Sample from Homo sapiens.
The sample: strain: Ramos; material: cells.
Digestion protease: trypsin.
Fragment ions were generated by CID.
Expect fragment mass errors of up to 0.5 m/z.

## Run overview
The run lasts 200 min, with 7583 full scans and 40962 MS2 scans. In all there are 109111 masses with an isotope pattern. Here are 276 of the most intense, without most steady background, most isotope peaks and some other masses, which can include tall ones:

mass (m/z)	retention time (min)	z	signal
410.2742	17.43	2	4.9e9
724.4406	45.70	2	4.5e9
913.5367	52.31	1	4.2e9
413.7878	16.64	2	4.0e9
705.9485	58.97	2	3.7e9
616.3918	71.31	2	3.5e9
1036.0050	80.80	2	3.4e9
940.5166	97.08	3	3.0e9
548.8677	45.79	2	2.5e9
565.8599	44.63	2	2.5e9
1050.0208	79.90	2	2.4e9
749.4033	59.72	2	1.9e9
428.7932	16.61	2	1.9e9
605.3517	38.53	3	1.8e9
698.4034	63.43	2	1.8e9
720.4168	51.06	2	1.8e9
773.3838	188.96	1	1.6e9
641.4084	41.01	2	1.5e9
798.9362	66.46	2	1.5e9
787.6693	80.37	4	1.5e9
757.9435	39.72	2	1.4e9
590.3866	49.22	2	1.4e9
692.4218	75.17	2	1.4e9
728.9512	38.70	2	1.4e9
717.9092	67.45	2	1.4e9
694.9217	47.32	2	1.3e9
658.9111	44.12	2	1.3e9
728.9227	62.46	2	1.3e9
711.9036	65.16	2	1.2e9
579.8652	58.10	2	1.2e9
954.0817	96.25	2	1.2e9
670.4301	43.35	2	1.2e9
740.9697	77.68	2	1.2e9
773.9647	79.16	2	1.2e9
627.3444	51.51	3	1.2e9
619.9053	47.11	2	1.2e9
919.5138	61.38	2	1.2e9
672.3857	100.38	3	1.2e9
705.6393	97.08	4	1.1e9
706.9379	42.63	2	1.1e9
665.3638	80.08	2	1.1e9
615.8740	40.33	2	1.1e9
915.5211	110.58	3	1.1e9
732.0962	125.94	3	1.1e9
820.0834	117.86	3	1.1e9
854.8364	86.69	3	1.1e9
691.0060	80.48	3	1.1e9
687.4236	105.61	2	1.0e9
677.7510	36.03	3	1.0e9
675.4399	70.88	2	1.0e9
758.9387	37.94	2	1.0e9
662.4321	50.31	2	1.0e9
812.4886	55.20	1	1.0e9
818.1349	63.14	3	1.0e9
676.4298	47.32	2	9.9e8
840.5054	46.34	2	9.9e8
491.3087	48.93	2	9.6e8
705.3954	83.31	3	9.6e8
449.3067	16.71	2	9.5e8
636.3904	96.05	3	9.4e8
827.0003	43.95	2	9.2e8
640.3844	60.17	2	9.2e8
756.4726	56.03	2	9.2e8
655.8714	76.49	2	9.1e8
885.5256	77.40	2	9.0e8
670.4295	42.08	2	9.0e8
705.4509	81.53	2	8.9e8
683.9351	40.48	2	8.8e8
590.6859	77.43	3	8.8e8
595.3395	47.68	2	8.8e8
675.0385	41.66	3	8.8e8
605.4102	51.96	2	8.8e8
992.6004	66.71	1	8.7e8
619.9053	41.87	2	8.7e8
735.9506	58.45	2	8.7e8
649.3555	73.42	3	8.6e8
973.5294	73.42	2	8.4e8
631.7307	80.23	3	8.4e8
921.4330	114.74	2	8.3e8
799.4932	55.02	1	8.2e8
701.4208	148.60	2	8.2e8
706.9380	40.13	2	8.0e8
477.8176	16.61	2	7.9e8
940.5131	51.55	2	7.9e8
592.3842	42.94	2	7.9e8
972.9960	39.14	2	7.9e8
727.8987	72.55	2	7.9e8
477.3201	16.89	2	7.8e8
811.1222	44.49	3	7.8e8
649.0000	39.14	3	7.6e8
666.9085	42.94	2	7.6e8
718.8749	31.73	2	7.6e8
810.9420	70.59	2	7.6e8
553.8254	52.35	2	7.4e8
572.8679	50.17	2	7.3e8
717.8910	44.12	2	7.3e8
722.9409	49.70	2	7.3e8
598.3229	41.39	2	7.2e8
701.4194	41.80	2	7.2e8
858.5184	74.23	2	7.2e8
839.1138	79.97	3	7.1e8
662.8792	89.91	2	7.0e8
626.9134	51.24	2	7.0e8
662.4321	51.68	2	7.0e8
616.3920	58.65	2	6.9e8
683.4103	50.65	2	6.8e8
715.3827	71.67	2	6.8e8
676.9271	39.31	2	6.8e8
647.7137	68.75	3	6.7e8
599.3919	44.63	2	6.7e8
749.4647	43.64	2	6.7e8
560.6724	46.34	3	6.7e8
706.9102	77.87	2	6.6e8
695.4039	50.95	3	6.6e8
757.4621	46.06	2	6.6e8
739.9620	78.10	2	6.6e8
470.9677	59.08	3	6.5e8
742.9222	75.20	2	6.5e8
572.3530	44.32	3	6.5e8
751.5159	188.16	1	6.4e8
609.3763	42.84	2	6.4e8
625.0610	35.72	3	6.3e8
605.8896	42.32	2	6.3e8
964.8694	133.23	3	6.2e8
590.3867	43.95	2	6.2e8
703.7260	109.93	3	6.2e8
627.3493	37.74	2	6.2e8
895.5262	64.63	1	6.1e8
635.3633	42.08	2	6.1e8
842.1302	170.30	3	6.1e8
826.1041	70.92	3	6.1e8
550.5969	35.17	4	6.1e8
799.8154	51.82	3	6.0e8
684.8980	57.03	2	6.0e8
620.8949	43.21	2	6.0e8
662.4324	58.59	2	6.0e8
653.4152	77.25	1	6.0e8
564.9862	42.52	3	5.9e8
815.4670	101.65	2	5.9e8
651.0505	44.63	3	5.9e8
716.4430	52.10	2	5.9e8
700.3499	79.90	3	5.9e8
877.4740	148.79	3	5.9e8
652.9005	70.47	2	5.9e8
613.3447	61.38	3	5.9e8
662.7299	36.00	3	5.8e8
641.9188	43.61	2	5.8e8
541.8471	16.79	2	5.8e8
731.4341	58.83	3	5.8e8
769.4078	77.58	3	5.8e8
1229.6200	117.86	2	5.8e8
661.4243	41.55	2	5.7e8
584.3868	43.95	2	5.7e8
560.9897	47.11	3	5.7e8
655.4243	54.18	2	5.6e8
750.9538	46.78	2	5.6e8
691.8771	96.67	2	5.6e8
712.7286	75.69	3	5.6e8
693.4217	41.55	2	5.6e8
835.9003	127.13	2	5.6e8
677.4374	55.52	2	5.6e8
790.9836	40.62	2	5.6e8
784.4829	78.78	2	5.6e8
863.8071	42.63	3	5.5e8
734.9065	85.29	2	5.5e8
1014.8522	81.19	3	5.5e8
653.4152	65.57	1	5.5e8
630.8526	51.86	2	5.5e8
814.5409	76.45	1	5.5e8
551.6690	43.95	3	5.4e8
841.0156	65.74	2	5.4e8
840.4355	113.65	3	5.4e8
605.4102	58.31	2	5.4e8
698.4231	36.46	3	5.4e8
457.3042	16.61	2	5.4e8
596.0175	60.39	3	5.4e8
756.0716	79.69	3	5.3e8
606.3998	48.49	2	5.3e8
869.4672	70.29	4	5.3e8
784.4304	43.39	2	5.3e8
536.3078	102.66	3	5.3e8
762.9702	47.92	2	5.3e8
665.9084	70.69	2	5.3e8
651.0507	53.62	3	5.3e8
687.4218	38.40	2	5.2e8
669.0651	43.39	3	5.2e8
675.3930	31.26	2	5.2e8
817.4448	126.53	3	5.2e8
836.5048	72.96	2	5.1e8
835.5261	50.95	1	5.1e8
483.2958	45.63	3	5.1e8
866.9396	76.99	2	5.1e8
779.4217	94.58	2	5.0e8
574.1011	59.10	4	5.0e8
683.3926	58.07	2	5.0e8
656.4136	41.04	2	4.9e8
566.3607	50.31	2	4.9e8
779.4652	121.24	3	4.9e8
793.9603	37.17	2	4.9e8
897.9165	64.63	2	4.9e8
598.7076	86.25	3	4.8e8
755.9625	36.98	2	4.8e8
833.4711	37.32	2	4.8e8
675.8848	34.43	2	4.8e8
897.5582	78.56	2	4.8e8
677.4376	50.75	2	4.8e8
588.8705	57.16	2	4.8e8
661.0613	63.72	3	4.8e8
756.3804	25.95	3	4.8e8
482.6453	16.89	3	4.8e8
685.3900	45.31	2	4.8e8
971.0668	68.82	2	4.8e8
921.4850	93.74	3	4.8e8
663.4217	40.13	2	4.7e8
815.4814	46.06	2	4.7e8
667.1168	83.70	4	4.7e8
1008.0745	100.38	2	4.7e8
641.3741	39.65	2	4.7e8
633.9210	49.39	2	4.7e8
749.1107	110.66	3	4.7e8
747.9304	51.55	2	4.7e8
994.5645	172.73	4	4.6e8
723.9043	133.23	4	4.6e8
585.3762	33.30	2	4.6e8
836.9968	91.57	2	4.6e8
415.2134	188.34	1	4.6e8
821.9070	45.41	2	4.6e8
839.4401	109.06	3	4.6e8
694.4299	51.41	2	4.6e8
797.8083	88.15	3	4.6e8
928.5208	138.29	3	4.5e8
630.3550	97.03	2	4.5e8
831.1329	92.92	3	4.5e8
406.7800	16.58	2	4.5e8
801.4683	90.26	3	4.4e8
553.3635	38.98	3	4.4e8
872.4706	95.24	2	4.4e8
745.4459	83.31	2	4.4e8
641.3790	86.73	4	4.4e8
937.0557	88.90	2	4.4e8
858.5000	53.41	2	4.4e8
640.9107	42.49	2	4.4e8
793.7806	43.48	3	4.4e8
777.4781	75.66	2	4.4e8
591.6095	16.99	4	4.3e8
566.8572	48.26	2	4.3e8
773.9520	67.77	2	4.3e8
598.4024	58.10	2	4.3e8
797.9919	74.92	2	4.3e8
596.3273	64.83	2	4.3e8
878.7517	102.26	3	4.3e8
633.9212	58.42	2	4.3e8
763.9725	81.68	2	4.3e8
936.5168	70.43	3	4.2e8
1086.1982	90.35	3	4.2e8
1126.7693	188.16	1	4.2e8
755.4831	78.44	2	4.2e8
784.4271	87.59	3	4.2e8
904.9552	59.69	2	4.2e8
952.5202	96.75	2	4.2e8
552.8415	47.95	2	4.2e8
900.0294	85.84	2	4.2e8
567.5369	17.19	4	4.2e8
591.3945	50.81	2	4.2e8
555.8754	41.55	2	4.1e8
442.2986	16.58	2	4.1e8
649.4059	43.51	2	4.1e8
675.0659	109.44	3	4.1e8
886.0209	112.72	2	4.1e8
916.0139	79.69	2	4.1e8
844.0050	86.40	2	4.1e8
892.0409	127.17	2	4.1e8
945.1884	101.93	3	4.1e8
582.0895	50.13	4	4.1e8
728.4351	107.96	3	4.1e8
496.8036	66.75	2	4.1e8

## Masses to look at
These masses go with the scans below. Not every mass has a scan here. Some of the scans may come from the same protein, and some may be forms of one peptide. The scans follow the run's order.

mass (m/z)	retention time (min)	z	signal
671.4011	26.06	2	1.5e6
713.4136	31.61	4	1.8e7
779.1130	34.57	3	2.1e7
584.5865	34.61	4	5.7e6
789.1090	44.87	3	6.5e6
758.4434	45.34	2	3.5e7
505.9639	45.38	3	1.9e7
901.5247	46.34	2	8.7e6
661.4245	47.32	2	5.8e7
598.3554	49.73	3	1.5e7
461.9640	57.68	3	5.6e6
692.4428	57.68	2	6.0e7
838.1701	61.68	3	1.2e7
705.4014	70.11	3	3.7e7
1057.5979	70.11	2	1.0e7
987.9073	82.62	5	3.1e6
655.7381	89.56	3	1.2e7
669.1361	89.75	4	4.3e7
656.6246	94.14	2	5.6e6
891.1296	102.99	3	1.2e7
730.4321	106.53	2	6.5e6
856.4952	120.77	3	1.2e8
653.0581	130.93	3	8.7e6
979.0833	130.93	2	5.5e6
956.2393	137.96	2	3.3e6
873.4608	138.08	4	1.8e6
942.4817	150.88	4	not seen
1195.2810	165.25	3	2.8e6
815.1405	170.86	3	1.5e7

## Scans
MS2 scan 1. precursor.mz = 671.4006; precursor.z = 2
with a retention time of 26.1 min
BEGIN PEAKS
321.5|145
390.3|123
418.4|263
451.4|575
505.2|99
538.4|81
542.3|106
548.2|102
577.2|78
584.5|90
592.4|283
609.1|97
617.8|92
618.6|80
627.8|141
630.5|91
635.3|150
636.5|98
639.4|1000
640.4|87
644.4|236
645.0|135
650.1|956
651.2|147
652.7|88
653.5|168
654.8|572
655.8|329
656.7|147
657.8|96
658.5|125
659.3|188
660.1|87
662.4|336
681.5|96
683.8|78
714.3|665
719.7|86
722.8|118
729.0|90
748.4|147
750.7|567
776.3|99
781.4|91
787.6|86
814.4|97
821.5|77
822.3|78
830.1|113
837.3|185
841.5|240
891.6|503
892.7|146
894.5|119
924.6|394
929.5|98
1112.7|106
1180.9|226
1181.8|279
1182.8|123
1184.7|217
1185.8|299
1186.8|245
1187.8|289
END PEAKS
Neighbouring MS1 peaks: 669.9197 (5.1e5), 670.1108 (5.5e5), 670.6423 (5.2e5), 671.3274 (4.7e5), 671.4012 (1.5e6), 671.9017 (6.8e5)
Ions assigned:
451.4,y1 +K(+304.21)
653.5,y3 +SD
750.7,y4 +P
924.6,y6 +SS
418.4,b1 +(+304.21)-I
592.4,b3 +SS
891.6,b6 +PSD
390.3,a1
662.4,p-H2O(2+)
892.7,b6 isotope
Peptide call: (+304.21)-ISSPSDK(+304.21)
Est. probability: 99%
Alternatives: nothing close
Source protein: Histone-lysine N-methyltransferase NSD2 (NSD2, O96028)

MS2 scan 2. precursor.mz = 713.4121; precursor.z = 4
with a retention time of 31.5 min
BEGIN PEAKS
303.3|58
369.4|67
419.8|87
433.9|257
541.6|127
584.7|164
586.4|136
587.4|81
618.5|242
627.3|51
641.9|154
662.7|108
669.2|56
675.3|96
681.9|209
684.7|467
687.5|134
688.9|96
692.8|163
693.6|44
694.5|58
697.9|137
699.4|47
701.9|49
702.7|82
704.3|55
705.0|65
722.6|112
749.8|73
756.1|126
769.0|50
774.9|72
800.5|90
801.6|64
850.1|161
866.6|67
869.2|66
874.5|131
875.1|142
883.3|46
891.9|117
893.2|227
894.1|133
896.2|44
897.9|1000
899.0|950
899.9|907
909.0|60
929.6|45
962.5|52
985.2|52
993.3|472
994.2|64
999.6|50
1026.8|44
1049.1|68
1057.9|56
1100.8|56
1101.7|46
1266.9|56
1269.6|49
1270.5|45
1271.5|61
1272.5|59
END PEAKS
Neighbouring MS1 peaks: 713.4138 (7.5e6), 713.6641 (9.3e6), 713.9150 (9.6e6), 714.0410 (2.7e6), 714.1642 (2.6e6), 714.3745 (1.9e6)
Ions assigned:
303.3,y3 +AGR
586.4,y6 +GPE
687.5,y7 +T
800.5,y8 +L
999.6,y10 +AQ
1100.8,y11 +T
896.2,y14(2+) +K(+304.21)EE
993.3,y16(2+) +PP
662.7,y16(3+)
369.4,b1(2+) +(+304.21)-K(+304.21)
866.6,b2 +E
433.9,b2(2+)
641.9,b9(3+)
684.7,b10(3+) +Q
756.1,b12(3+) +LT
893.2,b17(3+)
1101.7,y11 isotope
Peptide call: (+304.21)-K(+304.21)EPPK(+304.21)EETAQLTGPEAGR
Est. probability: 99%
Alternatives: nothing close
Source protein: Protein PRRC2A (PRRC2A, P48634)

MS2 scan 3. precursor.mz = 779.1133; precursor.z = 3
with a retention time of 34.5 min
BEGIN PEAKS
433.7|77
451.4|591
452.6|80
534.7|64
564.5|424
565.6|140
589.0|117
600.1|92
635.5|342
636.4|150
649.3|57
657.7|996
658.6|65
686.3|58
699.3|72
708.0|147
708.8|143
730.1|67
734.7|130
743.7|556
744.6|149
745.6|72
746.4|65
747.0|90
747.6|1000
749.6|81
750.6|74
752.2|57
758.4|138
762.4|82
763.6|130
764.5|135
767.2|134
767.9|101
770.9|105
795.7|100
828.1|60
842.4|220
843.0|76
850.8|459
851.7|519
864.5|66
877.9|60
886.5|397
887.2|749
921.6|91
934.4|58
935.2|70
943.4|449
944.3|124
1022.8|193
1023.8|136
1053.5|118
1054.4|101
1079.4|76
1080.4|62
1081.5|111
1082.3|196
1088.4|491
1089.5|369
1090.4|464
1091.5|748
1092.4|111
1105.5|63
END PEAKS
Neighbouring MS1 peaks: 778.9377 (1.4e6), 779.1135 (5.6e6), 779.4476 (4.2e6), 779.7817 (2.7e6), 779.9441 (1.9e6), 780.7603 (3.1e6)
Ions assigned:
451.4,y1 +K(+304.21)
564.5,y2 +I
635.5,y3 +A
763.6,y4 +Q
850.8,y5 +S
921.6,y6 +A
1022.8,y7 +T
534.7,b4(2+)
600.1,b5(2+) +M
657.7,b6(2+) +D
708.0,b7(2+) +T
743.7,b8(2+) +A
886.5,b11(2+) +SQA
943.4,b12(2+) +I
452.6,y1 isotope
565.6,y2 isotope
636.4,y3 isotope
1023.8,y7 isotope
Peptide call: (+304.21)-K(+304.21)ENSMDTASQAIK(+304.21)
Est. probability: 99%
Alternatives: nothing close
Source protein: Suppressor of IKBKE 1 (SIKE1, Q9BRV8)

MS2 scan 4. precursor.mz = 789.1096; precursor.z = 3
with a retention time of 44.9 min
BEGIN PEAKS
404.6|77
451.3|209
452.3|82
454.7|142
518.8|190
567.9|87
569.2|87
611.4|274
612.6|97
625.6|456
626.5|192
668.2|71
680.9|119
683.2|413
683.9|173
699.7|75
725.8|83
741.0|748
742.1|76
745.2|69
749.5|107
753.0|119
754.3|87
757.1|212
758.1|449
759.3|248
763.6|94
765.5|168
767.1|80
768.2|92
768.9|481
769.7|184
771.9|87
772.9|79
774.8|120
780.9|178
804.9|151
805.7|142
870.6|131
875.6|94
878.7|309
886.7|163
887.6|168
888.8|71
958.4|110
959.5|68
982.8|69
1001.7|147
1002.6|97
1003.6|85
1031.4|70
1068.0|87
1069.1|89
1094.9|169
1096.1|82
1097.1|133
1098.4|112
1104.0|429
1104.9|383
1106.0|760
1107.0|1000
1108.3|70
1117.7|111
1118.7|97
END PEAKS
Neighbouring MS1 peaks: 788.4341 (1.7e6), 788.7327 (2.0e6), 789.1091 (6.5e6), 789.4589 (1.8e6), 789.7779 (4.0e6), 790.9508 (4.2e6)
Ions assigned:
451.3,y1 +K(+304.21)
611.4,y2 +C(+57.02)
886.7,y4 +QF
1001.7,y5 +D
567.9,b5(2+)
625.6,b6(2+) +D
683.2,b7(2+) +D
804.9,b9(2+) +DQ
958.4,b11(2+) +FC(+57.02)
452.3,y1 isotope
1002.6,y5 isotope
Peptide call: (+304.21)-K(+304.21)AVQVDDDQFC(+57.02)K(+304.21)
Est. probability: 99%
Alternatives: nothing close
Source protein: Suppressor of IKBKE 1 (SIKE1, Q9BRV8)

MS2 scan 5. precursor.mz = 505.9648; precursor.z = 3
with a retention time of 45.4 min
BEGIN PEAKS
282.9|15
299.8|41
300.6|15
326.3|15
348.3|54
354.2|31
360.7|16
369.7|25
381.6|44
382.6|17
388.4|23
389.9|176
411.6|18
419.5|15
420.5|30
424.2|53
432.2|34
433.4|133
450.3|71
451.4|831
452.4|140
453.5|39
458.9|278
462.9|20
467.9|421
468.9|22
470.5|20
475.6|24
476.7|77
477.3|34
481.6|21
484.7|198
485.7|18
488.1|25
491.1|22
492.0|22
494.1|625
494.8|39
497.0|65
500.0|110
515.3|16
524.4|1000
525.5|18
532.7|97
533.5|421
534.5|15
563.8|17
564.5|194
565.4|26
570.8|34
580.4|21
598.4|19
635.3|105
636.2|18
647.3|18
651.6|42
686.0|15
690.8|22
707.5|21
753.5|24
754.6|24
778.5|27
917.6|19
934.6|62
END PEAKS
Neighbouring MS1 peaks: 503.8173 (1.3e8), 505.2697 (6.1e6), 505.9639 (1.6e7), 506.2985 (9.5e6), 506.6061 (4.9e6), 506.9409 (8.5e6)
Ions assigned:
451.4,y1 +K(+304.21)
564.5,y2 +L
651.6,y3 +S
707.5,b4
354.2,b4(2+)
778.5,b5 +A
389.9,b5(2+)
533.5,b8(2+) +SSL
467.9,b7-H2O(2+)
524.4,b8-H2O(2+)
348.3,a1
433.4,b6(2+) or y1-H2O
500.0,p-H2O(3+)
452.4,y1 isotope
565.4,y2 isotope
Peptide call: (+304.21)-AMEAASSLK(+304.21)
Est. probability: 99%
Alternatives: nothing close
Source protein: Histone-lysine N-methyltransferase NSD2 (NSD2, O96028)

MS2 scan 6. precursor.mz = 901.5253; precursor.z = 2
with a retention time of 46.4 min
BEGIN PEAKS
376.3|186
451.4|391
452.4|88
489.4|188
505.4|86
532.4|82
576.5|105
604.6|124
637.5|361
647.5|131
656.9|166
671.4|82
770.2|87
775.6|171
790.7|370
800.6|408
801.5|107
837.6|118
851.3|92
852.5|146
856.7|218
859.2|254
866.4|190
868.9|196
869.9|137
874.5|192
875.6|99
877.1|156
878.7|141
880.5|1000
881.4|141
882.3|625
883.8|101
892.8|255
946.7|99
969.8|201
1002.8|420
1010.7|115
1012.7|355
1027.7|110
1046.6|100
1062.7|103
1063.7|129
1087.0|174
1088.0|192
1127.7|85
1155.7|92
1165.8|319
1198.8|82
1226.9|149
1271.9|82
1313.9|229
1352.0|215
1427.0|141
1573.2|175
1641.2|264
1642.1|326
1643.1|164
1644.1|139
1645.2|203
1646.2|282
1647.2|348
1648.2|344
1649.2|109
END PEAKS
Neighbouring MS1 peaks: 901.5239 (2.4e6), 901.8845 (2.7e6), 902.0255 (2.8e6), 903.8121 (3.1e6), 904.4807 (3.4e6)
Ions assigned:
451.4,y1 +K(+304.21)
637.5,y3 +GE
800.6,y4 +Y
1027.7,y6 +QV
1155.7,y7 +Q
1226.9,y8 +A
1313.9,y9 +S
1427.0,y10 +I
376.3,b1 +(+304.21)-A
489.4,b2 +I
576.5,b3 +S
647.5,b4 +A
775.6,b5 +Q
1002.8,b7 +QV
1165.8,b8 +Y
1352.0,b10 +GE
1010.7,y6-NH3
892.8,p-H2O(2+)
452.4,y1 isotope
801.5,y4 isotope
Peptide call: (+304.21)-AISAQQVYGEK(+304.21)
Est. probability: 99%
Alternatives: nothing close
Source protein: Enhancer of polycomb homolog 1 (EPC1, Q9H2F5)

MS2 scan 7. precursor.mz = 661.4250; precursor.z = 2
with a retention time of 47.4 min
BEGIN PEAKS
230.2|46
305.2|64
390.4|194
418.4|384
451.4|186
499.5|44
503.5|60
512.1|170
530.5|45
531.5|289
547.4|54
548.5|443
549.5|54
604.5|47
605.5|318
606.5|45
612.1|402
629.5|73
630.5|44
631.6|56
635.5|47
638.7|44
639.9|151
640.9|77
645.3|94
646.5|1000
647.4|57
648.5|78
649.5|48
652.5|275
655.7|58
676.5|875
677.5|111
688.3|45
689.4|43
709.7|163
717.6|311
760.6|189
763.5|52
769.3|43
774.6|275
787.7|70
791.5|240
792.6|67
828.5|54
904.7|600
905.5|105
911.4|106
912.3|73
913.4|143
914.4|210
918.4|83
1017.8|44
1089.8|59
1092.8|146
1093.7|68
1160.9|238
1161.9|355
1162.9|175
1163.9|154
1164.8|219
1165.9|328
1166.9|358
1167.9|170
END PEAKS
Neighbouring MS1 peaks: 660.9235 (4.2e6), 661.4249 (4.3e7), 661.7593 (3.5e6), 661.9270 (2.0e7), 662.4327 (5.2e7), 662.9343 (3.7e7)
Ions assigned:
451.4,y1 +K(+304.21)
548.5,y2 +P
605.5,y3 +G
676.5,y4 +A
791.5,y5 +D
904.7,y6 +I
418.4,b1 +(+304.21)-I
531.5,b2 +I
646.5,b3 +D
717.6,b4 +A
774.6,b5 +G
530.5,y2-H2O
390.4,a1
503.5,a2
652.5,p-H2O(2+)
549.5,y2 isotope
606.5,y3 isotope
647.4,b3 isotope
677.5,y4 isotope
792.6,y5 isotope
905.5,y6 isotope
Peptide call: (+304.21)-IIDAGPK(+304.21)
Est. probability: 99%
Alternatives: nothing close
Source protein: Histone-lysine N-methyltransferase NSD2 (NSD2, O96028) (or a close relative)

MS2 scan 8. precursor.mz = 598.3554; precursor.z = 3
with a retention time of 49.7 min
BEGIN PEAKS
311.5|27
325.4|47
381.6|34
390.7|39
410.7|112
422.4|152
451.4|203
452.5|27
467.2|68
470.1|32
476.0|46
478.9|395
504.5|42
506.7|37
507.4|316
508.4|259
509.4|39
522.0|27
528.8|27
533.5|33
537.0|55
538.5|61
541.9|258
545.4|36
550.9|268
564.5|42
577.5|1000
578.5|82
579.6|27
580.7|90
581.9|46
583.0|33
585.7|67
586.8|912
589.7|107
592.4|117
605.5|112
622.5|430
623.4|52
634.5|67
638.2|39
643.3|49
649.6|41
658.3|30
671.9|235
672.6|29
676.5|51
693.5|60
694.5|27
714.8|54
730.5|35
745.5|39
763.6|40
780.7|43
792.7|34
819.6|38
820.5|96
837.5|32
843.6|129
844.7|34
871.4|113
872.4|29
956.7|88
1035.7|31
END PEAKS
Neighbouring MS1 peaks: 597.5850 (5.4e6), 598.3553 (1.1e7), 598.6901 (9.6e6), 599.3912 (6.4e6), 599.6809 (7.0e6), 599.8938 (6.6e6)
Ions assigned:
451.4,y1 +K(+304.21)
508.4,y2 +G
622.5,y3 +N
693.5,y4 +A
780.7,y5 +S
837.5,y6 +G
476.0,y7(2+) +L
504.5,b2 +(+304.21)-QA
730.5,b4 +PE
843.6,b5 +I
422.4,b5(2+)
956.7,b6 +L
478.9,b6(2+)
507.4,b7(2+) +G
550.9,b8(2+) +S
586.8,b9(2+) +A
605.5,y3-NH3
676.5,y4-NH3
819.6,y6-H2O
820.5,y6-NH3
541.9,b8-H2O(2+)
577.5,b9-H2O(2+)
671.9,b11(2+) or y11-H2O(2+)
592.4,p-H2O(3+)
452.5,y1 isotope
509.4,y2 isotope
623.4,y3 isotope
694.5,y4 isotope
844.7,b5 isotope
Peptide call: (+304.21)-QAPEILGSANGK(+304.21)
Est. probability: 99%
Alternatives: nothing close
Source protein: Histone-lysine N-methyltransferase NSD2 (NSD2, O96028)

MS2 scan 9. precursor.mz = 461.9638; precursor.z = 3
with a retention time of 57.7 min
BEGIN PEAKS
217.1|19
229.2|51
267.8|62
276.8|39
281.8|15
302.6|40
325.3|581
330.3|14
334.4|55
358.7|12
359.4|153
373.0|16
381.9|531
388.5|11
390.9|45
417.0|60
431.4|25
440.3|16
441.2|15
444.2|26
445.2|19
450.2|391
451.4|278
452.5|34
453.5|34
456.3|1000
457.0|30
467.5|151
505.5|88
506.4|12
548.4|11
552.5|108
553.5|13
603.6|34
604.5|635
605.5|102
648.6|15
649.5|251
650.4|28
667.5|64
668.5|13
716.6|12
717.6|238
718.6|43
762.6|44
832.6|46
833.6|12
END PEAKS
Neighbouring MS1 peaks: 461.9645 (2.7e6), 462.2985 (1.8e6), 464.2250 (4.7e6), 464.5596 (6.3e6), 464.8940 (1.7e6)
Ions assigned:
451.4,y1 +K(+304.21)
552.5,y2 +T
276.8,y2(2+)
667.5,y3 +D
334.4,y3(2+)
390.9,y4(2+) +L
505.5,b2 +(+304.21)-SL
604.5,b3 +V
717.6,b4 +L
359.4,b4(2+)
832.6,b5 +D
417.0,b5(2+)
467.5,b6(2+) +T
649.5,y3-H2O
762.6,y4-H2O
381.9,y4-H2O(2+)
431.4,y5-H2O(2+)
456.3,p-H2O(3+)
452.5,y1 isotope
506.4,b2 isotope
553.5,y2 isotope
605.5,b3 isotope
668.5,y3 isotope
718.6,b4 isotope
833.6,b5 isotope
Peptide call: (+304.21)-SLVLDTK(+304.21)
Est. probability: 99%
Alternatives: nothing close
Source protein: Leukotriene A-4 hydrolase (LTA4H, P09960)

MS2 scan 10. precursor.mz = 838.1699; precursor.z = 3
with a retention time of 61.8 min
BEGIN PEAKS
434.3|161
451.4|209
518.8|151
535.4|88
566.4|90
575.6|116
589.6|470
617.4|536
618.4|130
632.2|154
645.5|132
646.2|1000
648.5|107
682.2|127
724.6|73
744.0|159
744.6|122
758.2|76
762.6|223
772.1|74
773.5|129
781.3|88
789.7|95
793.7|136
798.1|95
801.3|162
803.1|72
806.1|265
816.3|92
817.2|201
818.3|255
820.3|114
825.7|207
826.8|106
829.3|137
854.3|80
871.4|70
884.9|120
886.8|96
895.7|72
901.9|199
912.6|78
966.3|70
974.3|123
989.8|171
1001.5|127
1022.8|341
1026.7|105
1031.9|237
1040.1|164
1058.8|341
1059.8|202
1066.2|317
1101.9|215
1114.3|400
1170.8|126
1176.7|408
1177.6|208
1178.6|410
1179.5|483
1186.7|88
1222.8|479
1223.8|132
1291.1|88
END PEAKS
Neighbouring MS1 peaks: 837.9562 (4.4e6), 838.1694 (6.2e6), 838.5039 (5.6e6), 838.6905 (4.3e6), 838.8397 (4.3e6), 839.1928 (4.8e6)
Ions assigned:
451.4,y1 +K(+304.21)
566.4,y2 +D
724.6,y4 +GT
825.7,y5 +T
912.6,y6 +S
1026.7,y7 +N
1222.8,y9 +PV
884.9,y11(2+) +K(+304.21)I
989.8,y13(2+) +PI
1040.1,y14(2+) +T
434.3,b1 +(+304.21)-E
535.4,b2 +T
589.6,b5(2+) +PIK(+304.21)
1291.1,b6 +I
646.2,b6(2+)
744.0,b8(2+) +PV
801.3,b9(2+) +N
974.3,b13(2+)
1022.8,b14-H2O(2+)
826.8,y5 isotope
1223.8,y9 isotope
Peptide call: (+304.21)-ETPIK(+304.21)IPVNSTGTDK(+304.21)
Est. probability: 99%
Alternatives: nothing close
Source protein: Maternal embryonic leucine zipper kinase (MELK, Q14680)

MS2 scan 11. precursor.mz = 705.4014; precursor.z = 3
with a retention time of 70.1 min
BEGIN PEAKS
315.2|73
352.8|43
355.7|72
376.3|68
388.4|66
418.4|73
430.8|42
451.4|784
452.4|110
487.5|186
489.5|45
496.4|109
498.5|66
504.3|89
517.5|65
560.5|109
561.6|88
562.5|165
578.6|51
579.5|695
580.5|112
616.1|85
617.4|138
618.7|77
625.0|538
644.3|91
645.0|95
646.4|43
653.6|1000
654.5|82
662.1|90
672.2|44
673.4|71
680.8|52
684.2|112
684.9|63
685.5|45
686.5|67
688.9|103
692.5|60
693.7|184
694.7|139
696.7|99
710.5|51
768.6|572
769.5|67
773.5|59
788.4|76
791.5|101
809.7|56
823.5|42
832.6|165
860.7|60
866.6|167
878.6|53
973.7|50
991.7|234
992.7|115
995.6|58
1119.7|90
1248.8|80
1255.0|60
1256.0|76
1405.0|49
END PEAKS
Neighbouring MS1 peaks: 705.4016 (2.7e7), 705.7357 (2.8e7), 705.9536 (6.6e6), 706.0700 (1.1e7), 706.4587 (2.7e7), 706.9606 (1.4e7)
Ions assigned:
451.4,y1 +K(+304.21)
579.5,y2 +Q
710.5,y3 +M
355.7,y3(2+)
809.7,y4 +V
866.6,y5 +G
995.6,y6 +E
498.5,y6(2+)
376.3,b1 +(+304.21)-A
504.3,b2 +Q
617.4,b3 +L
791.5,b5 +SS
878.6,b6 +S
991.7,b7 +L
496.4,b7(2+)
1119.7,b8 +Q
560.5,b8(2+)
1248.8,b9 +E
625.0,b9(2+)
653.6,b10(2+) +G
1405.0,b11 +V
768.6,b12(2+) +M
832.6,b13(2+) +Q
692.5,y3-H2O
686.5,b4-H2O
773.5,b5-H2O
973.7,b7-H2O
616.1,b9-H2O(2+)
823.5,b13-H2O(2+)
562.5,y7(2+) or y2-NH3
452.4,y1 isotope
580.5,y2 isotope
992.7,b7 isotope
Peptide call: (+304.21)-AQLSSSLQEGVMQK(+304.21)
Est. probability: 99%
Alternatives: nothing close
Source protein: Histone-lysine N-methyltransferase NSD2 (NSD2, O96028)

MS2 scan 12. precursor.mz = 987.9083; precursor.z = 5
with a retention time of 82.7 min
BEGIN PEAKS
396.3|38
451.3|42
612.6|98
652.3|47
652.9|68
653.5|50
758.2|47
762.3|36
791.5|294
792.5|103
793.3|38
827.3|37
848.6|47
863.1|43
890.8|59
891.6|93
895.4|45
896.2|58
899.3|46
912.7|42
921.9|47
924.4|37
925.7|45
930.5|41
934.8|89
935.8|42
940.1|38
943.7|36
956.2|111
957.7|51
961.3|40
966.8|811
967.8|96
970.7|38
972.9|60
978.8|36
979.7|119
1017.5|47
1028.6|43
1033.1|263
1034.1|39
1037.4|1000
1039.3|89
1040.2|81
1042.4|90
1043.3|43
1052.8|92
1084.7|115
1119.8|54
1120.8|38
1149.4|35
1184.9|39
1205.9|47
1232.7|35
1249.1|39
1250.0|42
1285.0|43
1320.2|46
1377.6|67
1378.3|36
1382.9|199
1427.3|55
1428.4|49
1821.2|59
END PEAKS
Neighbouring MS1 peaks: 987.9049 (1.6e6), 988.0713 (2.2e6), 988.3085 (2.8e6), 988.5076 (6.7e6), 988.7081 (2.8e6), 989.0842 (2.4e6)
Ions assigned:
451.3,y1 +K(+304.21)
791.5,y4 +PEN
396.3,y4(2+)
612.6,y5(2+) +K(+304.21)
934.8,y11(2+)
1042.4,y13(2+) +SQ
652.9,b6(2+)
758.2,b8(2+) +PL
1039.3,b13(2+)
1249.1,b17(2+)
1285.0,b18(2+) +A
1320.2,b19(2+) +A
1377.6,b20(2+) +D
1427.3,b21(2+) +V
792.5,y4 isotope
Peptide call: (+304.21)-TYMN(+0.98)GK(+304.21)PLFESSIC(+57.02)GDSAADVSQSEENGQK(+304.21)PENK(+304.21)
Est. probability: 80%
Alternatives: nothing close
Source protein: Histone-lysine N-methyltransferase NSD2 (NSD2, O96028), if the peptide is right

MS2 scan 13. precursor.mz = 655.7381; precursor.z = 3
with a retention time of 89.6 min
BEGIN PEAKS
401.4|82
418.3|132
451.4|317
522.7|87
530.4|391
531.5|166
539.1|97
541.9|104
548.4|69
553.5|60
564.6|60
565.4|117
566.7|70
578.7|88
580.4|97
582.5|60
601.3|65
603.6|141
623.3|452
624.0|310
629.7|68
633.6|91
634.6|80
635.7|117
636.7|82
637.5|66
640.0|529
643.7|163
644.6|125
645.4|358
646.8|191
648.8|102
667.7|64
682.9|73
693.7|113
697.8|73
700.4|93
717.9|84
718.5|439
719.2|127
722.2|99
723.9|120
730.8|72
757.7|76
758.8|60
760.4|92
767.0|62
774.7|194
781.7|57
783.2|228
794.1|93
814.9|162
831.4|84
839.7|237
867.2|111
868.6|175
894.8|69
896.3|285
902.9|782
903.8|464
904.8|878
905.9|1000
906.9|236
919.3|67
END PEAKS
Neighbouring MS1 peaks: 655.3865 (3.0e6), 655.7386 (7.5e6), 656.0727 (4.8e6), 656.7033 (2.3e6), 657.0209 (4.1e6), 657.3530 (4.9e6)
Ions assigned:
401.4,y3 +LIR
530.4,y4 +E
645.4,y5 +D
760.4,y6 +D
717.9,y9(2+) +LK(+304.21)E
418.3,b1 +(+304.21)-L
539.1,b4(2+) +LLK(+304.21)
603.6,b5(2+) +E
783.2,b8(2+) +DDE
839.7,b9(2+) +L
896.3,b10(2+) +I
Peptide call: (+304.21)-LLLK(+304.21)EDDELIR
Est. probability: 99%
Alternatives: nothing close
Source protein: Enhancer of polycomb homolog 1 (EPC1, Q9H2F5)

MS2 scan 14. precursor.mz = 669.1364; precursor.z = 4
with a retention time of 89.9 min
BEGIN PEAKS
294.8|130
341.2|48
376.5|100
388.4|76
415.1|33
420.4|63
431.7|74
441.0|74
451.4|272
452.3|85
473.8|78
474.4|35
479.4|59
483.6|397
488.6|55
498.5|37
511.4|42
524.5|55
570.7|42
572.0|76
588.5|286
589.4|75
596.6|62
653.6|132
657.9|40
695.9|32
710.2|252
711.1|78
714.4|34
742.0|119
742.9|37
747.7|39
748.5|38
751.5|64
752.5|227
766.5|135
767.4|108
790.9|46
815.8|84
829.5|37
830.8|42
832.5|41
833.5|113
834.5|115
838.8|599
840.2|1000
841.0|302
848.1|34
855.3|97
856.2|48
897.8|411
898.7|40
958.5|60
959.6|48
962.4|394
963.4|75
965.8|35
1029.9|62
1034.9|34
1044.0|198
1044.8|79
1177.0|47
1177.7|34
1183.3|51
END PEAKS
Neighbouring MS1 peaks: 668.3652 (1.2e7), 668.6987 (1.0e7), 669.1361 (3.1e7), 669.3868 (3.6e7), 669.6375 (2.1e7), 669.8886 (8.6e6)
Ions assigned:
451.4,y1 +K(+304.21)
588.5,y2 +H
294.8,y2(2+)
751.5,y3 +Y
376.5,y3(2+)
855.3,y11(2+)
752.5,y13(3+) +LK(+304.21)
420.4,b1 +(+304.21)-D
965.8,b3 +LK(+304.21)
483.6,b3(2+)
653.6,b6(2+) +PEN
710.2,b7(2+) +L
766.5,b8(2+) +L
840.2,b9(2+) +F
897.8,b10(2+) +D
962.4,b11(2+) +E
1044.0,b12(2+) +Y
1044.8,b4-H2O
742.0,y9(2+) or b13(3+)
452.3,y1 isotope
589.4,y2 isotope
Peptide call: (+304.21)-DLK(+304.21)PENLLFDEYHK(+304.21)
Est. probability: 99%
Alternatives: nothing close
Source protein: Maternal embryonic leucine zipper kinase (MELK, Q14680)

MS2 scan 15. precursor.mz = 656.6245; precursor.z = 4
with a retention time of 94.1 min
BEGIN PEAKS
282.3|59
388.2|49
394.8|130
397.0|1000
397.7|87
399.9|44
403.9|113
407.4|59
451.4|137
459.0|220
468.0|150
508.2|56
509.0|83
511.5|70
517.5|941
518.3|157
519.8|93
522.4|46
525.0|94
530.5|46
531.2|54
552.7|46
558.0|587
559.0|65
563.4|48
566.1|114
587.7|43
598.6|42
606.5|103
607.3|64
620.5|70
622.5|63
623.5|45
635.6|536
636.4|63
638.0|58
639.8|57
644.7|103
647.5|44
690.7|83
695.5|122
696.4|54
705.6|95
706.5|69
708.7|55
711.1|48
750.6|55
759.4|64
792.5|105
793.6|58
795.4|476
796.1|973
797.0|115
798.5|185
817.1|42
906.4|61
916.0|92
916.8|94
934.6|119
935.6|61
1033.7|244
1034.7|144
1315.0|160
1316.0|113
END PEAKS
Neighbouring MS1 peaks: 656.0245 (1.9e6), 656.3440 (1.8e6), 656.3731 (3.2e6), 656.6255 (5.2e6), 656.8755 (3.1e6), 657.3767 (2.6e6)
Ions assigned:
511.5,y5
598.6,y6 +S
695.5,y7 +P
792.5,y8 +P
397.0,y8(2+)
558.0,y12(2+)
606.5,y13(2+) +P
690.7,y15(2+) +AP
795.4,y17(2+) +PL
705.6,b4
403.9,b5(2+) +T
934.6,b6 +Q
468.0,b6(2+)
1033.7,b7 +V
517.5,b7(2+)
566.1,b8(2+) +P
1315.0,b10 +LA
916.0,b16(2+)
696.4,y7 isotope
793.6,y8 isotope
935.6,b6 isotope
1034.7,b7 isotope
1316.0,b10 isotope
Peptide call: (+304.21)-EGTLTQVPLAPPPPGAPPSPAPAR with an M+1 precursor
Est. probability: 99%
Alternatives: nothing close
Source protein: Protein PRRC2A (PRRC2A, P48634)

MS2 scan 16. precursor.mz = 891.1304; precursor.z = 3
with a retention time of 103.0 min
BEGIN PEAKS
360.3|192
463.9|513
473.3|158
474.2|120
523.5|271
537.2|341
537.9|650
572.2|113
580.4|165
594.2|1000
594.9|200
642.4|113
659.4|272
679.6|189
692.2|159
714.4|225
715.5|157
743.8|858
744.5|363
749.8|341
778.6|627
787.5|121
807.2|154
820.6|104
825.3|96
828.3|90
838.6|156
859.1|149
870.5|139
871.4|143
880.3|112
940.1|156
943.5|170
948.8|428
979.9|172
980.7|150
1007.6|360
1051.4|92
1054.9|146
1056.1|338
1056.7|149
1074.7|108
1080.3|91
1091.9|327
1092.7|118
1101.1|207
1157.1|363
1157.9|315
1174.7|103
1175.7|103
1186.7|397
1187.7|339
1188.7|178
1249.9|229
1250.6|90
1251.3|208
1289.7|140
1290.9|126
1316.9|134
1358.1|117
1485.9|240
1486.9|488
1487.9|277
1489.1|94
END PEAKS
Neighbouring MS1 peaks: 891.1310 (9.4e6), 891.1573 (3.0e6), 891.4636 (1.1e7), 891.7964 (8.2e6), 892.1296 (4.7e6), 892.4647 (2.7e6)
Ions assigned:
360.3,y3 +GQR
473.3,y4 +L
659.4,y6 +SV
787.5,y7 +Q
1174.7,y10 +NC(+57.02)L
1289.7,y11 +D
1485.9,y13 +PV
743.8,y13(2+)
979.9,y17(2+)
1080.3,y19(2+) +SN
714.4,b4
463.9,b6(2+) +PD
537.2,b7(2+) +F
1186.7,b8 +L
594.2,b8(2+)
692.2,b10(2+) +PV
749.8,b11(2+) +D
943.5,b14(2+) +NC(+57.02)L
1157.1,b18(2+)
642.4,b9(2+) or y6-NH3
1187.7,b8 isotope
1290.9,y11 isotope
Peptide call: (+304.21)-AHSNPDFLPVDNC(+57.02)LQSVLGQR
Est. probability: 99%
Alternatives: nothing close
Source protein: Striatin-interacting protein 1 (STRIP1, Q5VSL9)

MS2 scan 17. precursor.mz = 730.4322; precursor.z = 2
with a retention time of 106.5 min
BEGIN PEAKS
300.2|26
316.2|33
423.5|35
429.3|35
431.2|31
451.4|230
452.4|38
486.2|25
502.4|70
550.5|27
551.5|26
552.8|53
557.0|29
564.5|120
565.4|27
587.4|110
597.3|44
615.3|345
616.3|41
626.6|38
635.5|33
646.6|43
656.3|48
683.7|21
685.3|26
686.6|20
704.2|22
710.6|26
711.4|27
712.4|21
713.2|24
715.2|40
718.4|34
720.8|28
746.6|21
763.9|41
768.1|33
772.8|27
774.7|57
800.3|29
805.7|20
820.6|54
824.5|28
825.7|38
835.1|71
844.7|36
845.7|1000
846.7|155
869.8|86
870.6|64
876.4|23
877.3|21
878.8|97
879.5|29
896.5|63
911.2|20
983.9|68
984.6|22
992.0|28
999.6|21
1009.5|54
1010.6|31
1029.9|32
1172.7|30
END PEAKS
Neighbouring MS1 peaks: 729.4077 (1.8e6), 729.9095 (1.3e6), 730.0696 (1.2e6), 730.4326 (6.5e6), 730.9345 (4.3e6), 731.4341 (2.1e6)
Ions assigned:
451.4,y1 +K(+304.21)
564.5,y2 +L
635.5,y3 +A
845.7,y5 +PL
316.2,b2 +WE
431.2,b3 +D
502.4,b4 +A
615.3,b5 +I
896.5,b8 +PLA
1009.5,b9 +L
597.3,b5-H2O
587.4,a5
452.4,y1 isotope
565.4,y2 isotope
616.3,b5 isotope
846.7,y5 isotope
1010.6,b9 isotope
Peptide call: WEDAIPLALK(+304.21)
Est. probability: 99%
Alternatives: nothing close
Source protein: Leukotriene A-4 hydrolase (LTA4H, P09960)

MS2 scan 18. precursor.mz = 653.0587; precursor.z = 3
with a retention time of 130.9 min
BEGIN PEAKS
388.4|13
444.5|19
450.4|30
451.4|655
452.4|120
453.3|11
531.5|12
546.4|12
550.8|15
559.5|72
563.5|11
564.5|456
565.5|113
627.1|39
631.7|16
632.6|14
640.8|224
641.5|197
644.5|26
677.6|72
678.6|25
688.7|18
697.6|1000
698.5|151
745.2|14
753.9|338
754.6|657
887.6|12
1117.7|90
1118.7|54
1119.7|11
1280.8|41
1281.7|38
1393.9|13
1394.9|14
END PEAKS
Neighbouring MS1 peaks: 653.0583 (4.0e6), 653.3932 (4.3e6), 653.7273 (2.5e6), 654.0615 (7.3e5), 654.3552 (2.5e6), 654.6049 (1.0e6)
Ions assigned:
451.4,y1 +K(+304.21)
564.5,y2 +I
677.6,y3 +L
531.5,b2 +(+304.21)-LL
644.5,b3 +L
887.6,b5 +NE
1117.7,b7 +DD
559.5,b7(2+)
1280.8,b8 +Y
640.8,b8(2+)
1393.9,b9 +L
697.6,b9(2+)
753.9,b10(2+) +I
452.4,y1 isotope
565.5,y2 isotope
678.6,y3 isotope
1118.7,b7 isotope
1281.7,b8 isotope
1394.9,b9 isotope
Peptide call: (+304.21)-LLLNEDDYLIK(+304.21)
Est. probability: 99%
Alternatives: nothing close
Source protein: Enhancer of polycomb homolog 2 (EPC2, Q52LR7)

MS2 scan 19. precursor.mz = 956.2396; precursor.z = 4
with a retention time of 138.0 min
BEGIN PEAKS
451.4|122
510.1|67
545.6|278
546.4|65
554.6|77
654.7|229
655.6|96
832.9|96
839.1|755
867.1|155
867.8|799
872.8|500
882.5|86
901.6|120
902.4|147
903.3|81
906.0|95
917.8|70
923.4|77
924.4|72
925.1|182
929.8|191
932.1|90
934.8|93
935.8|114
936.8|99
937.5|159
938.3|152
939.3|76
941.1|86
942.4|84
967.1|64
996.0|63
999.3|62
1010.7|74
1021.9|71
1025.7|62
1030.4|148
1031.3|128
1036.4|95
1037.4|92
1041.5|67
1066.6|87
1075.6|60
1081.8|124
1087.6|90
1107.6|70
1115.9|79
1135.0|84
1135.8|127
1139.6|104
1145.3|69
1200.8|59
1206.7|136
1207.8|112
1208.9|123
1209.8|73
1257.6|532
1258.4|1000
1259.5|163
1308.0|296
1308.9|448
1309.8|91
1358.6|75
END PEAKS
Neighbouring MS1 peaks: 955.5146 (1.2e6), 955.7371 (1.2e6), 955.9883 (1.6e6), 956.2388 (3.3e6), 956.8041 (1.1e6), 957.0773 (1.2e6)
Ions assigned:
901.6,y16(2+)
937.5,y17(2+) +A
1030.4,y18(2+) +W
1208.9,y21(2+) +QQT
1257.6,y22(2+) +P
935.8,b5
1107.6,b7 +TA
1206.7,b8 +V
917.8,b5-H2O
1308.0,y23(2+) or b9
1207.8,b8 isotope
Peptide call: (+304.21)-QTQSWTAVTPQQTWASPAEVVDLTLDEDSRR with an M+2 precursor
Est. probability: 65%
Alternatives: nothing close
Source protein: Isoform 2 of Protein ARK2N (ARK2N, Q96B23-2) (or a close relative), if the peptide is right

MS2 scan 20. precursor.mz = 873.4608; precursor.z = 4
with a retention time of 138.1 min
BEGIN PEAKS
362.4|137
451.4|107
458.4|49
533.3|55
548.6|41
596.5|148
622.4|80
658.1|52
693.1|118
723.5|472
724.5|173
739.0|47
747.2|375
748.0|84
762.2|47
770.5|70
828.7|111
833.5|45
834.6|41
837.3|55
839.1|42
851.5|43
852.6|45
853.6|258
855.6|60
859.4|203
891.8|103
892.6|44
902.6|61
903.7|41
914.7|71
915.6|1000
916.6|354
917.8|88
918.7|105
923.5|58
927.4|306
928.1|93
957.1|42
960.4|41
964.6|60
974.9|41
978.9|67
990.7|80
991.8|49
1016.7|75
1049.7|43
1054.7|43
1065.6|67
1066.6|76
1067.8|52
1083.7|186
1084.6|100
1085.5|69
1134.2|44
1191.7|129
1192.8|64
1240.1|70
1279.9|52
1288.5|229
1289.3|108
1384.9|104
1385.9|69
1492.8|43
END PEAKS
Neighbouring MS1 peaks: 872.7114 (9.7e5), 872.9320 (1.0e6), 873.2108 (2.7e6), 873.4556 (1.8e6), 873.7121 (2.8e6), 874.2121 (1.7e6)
Ions assigned:
723.5,y7
362.4,y7(2+)
851.5,y9 +GA
1191.7,y12 +PEN
596.5,y12(2+)
1492.8,y15 +PGF
747.2,y15(2+)
828.7,y16(2+) +Y
1288.5,y25(2+)
622.4,b3 +(+304.21)-SET
915.6,b6 +PPV
833.5,y9-H2O
990.7,b16-H2O(2+)
724.5,y7 isotope
916.6,b6 isotope
1192.8,y12 isotope
Peptide call: (+304.21)-SETPPVPPPPPYLASYPGFPENGAPGPPISR with an M+1 precursor
Est. probability: 70%
Alternatives: (+304.21)-SETPPVPPPPPYLASYPGFPEN(+0.98)GAPGPPISR (prob. 20%)
Source protein: Protein PRRC2A (PRRC2A, P48634)

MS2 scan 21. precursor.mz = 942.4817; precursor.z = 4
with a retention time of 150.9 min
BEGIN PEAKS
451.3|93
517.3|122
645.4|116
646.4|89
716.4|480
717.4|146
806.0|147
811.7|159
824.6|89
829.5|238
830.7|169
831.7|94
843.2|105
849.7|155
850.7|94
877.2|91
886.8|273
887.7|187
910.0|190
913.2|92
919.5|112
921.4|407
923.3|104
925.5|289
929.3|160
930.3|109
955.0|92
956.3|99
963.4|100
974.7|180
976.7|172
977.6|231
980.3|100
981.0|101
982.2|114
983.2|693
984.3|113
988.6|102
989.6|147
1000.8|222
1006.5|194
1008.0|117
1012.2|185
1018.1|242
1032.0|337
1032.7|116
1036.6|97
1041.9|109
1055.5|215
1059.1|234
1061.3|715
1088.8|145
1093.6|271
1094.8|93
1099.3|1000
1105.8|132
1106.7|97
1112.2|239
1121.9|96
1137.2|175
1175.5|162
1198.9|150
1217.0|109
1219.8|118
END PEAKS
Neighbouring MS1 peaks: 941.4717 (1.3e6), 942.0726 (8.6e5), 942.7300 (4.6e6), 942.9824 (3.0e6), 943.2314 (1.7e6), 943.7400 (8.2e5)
Ions assigned:
517.3,y4
645.4,y5 +Q
716.4,y6 +A
829.5,y7 +L
976.7,y8 +F
1105.8,y9 +E
1219.8,y10 +N
886.8,y15(2+)
1000.8,y17(2+) +DL
1217.0,y18(2+) +K(+304.21)
921.4,y21(3+) +TDL
983.2,y23(3+) +NA
1032.0,y24(3+) +F
1061.3,y25(3+) +S
1099.3,y26(3+) +N
1006.5,b9
717.4,y6 isotope
1106.7,y9 isotope
Peptide call: EDDLNSFNATDLK(+304.21)DLSSHQLNEFLAQTLQR
Est. probability: 99%
Alternatives: nothing close
Source protein: Leukotriene A-4 hydrolase (LTA4H, P09960)

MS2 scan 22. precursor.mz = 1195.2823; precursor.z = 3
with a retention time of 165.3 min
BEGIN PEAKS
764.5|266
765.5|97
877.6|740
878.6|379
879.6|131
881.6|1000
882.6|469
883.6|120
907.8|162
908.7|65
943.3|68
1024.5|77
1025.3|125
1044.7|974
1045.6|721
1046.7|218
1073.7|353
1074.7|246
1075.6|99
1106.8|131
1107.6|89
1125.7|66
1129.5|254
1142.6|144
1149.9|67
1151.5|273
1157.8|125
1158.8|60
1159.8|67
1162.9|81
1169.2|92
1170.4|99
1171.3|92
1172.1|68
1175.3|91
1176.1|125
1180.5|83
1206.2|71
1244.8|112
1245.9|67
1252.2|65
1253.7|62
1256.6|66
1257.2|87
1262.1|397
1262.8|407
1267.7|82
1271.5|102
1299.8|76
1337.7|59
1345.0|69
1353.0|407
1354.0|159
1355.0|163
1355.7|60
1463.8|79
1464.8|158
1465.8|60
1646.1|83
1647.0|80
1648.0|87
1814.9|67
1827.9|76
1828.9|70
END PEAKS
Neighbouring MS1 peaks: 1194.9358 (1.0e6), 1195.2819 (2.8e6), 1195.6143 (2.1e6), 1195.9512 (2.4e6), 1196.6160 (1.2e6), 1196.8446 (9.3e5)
Ions assigned:
881.6,y5
1044.7,y6 +Y
1157.8,y7 +I
1244.8,y8 +S
1107.6,y16(2+)
764.5,b4
877.6,b5 +I
1073.7,b7 +PV
1299.8,b9 +PE
907.8,b14(2+)
943.3,b15(2+) +A
1024.5,b16(2+) +Y
1355.7,y9-H2O
765.5,b4 isotope
878.6,b5 isotope
882.6,y5 isotope
1045.6,y6 isotope
1074.7,b7 isotope
1158.8,y7 isotope
1245.9,y8 isotope
Peptide call: (+304.21)-DNMVIPVPEAESNIAYYESIYPGEFK(+304.21)
Est. probability: 90%
Alternatives: nothing close
Source protein: Enhancer of polycomb homolog 1 (EPC1, Q9H2F5)

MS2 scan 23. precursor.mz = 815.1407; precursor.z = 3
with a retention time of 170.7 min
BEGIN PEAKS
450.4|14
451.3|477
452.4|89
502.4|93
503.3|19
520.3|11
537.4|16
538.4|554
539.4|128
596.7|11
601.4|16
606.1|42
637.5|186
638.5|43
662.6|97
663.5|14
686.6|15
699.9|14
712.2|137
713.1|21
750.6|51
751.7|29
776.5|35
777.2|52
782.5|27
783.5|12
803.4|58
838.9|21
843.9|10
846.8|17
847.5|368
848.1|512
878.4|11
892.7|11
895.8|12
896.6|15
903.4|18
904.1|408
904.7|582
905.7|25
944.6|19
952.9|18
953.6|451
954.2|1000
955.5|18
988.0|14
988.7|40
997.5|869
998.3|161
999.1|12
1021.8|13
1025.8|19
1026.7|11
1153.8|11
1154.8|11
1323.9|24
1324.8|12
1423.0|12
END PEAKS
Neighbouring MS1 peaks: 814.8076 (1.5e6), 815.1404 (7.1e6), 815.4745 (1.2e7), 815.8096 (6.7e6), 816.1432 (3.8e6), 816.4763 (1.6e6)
Ions assigned:
451.3,y1 +K(+304.21)
538.4,y2 +S
637.5,y3 +V
750.6,y4 +L
606.1,b8(2+)
1323.9,b9 +L
662.6,b9(2+)
712.2,b10(2+) +V
776.5,b11(2+) +E
847.5,b13(2+) +AA
904.1,b14(2+) +L
953.6,b15(2+) +V
997.5,b16(2+) +S
502.4,y7-H2O(2+)
452.4,y1 isotope
539.4,y2 isotope
638.5,y3 isotope
751.7,y4 isotope
1324.8,b9 isotope
Peptide call: (+304.21)-YDSLLEQGLVEAALVSK(+304.21)
Est. probability: 99%
Alternatives: nothing close
Source protein: Histone-lysine N-methyltransferase NSD2 (NSD2, O96028)

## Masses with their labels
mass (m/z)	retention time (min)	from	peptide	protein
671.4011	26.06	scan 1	(+304.21)-ISSPSDK(+304.21)	NSD2
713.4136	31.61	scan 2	(+304.21)-K(+304.21)EPPK(+304.21)EETAQLTGPEAGR	PRRC2A
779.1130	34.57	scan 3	(+304.21)-K(+304.21)ENSMDTASQAIK(+304.21)	SIKE1
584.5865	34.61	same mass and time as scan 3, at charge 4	(+304.21)-K(+304.21)ENSMDTASQAIK(+304.21)	SIKE1
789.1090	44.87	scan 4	(+304.21)-K(+304.21)AVQVDDDQFC(+57.02)K(+304.21)	SIKE1
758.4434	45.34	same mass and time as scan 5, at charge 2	(+304.21)-AMEAASSLK(+304.21)	NSD2
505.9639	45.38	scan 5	(+304.21)-AMEAASSLK(+304.21)	NSD2
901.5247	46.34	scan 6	(+304.21)-AISAQQVYGEK(+304.21)	EPC1
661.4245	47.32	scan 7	(+304.21)-IIDAGPK(+304.21)	NSD2 (or a close relative)
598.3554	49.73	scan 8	(+304.21)-QAPEILGSANGK(+304.21)	NSD2
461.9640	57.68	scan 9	(+304.21)-SLVLDTK(+304.21)	LTA4H
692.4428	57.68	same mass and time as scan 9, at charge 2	(+304.21)-SLVLDTK(+304.21)	LTA4H
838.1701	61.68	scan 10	(+304.21)-ETPIK(+304.21)IPVNSTGTDK(+304.21)	MELK
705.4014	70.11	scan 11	(+304.21)-AQLSSSLQEGVMQK(+304.21)	NSD2
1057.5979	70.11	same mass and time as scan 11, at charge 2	(+304.21)-AQLSSSLQEGVMQK(+304.21)	NSD2
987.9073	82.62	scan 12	(+304.21)-TYMN(+0.98)GK(+304.21)PLFESSIC(+57.02)GDSAADVSQSEENGQK(+304.21)PENK(+304.21) (uncertain)	NSD2, if the peptide is right
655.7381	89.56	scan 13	(+304.21)-LLLK(+304.21)EDDELIR	EPC1
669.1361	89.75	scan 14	(+304.21)-DLK(+304.21)PENLLFDEYHK(+304.21)	MELK
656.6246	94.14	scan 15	(+304.21)-EGTLTQVPLAPPPPGAPPSPAPAR with an M+1 precursor	PRRC2A
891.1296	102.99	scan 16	(+304.21)-AHSNPDFLPVDNC(+57.02)LQSVLGQR	STRIP1
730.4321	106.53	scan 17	WEDAIPLALK(+304.21)	LTA4H
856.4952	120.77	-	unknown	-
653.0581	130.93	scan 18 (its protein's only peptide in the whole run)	(+304.21)-LLLNEDDYLIK(+304.21)	EPC2 (rests on one peptide)
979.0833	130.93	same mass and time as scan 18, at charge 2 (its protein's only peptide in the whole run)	(+304.21)-LLLNEDDYLIK(+304.21)	EPC2 (rests on one peptide)
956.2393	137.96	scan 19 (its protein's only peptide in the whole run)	(+304.21)-QTQSWTAVTPQQTWASPAEVVDLTLDEDSRR with an M+2 precursor (uncertain)	ARK2N (or a close relative), if the peptide is right (rests on one peptide)
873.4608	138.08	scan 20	(+304.21)-SETPPVPPPPPYLASYPGFPENGAPGPPISR with an M+1 precursor (uncertain)	PRRC2A
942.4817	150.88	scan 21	EDDLNSFNATDLK(+304.21)DLSSHQLNEFLAQTLQR	LTA4H
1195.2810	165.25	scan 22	(+304.21)-DNMVIPVPEAESNIAYYESIYPGEFK(+304.21)	EPC1
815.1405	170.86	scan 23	(+304.21)-YDSLLEQGLVEAALVSK(+304.21)	NSD2

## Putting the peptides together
- Scans 1, 5, 7, 8, 11 and 23: 6 peptides of Histone-lysine N-methyltransferase NSD2 (NSD2, O96028). These scans cover residues 23-34, 51-64, 175-198, 574-582 and 1127-1133 of its 1365 residues. 1 of the peptides could also come from a close relative. Scan 12 may belong here too.
- Scans 2, 15 and 20: 3 peptides of Protein PRRC2A (PRRC2A, P48634). These scans cover residues 823-853, 883-900 and 1129-1152 of its 2157 residues.
- Scans 3 and 4: 2 peptides of Suppressor of IKBKE 1 (SIKE1, Q9BRV8). These scans cover residues 154-165 and 195-207 of its 207 residues.
- Scans 6, 13 and 22: 3 peptides of Enhancer of polycomb homolog 1 (EPC1, Q9H2F5). These scans cover residues 58-68, 70-95 and 162-172 of its 836 residues.
- Scans 9, 17 and 21: 3 peptides of Leukotriene A-4 hydrolase (LTA4H, P09960). These scans cover residues 52-58, 481-510 and 548-557 of its 611 residues.
- Scans 10 and 14: 2 peptides of Maternal embryonic leucine zipper kinase (MELK, Q14680). These scans cover residues 132-145 and 477-491 of its 651 residues.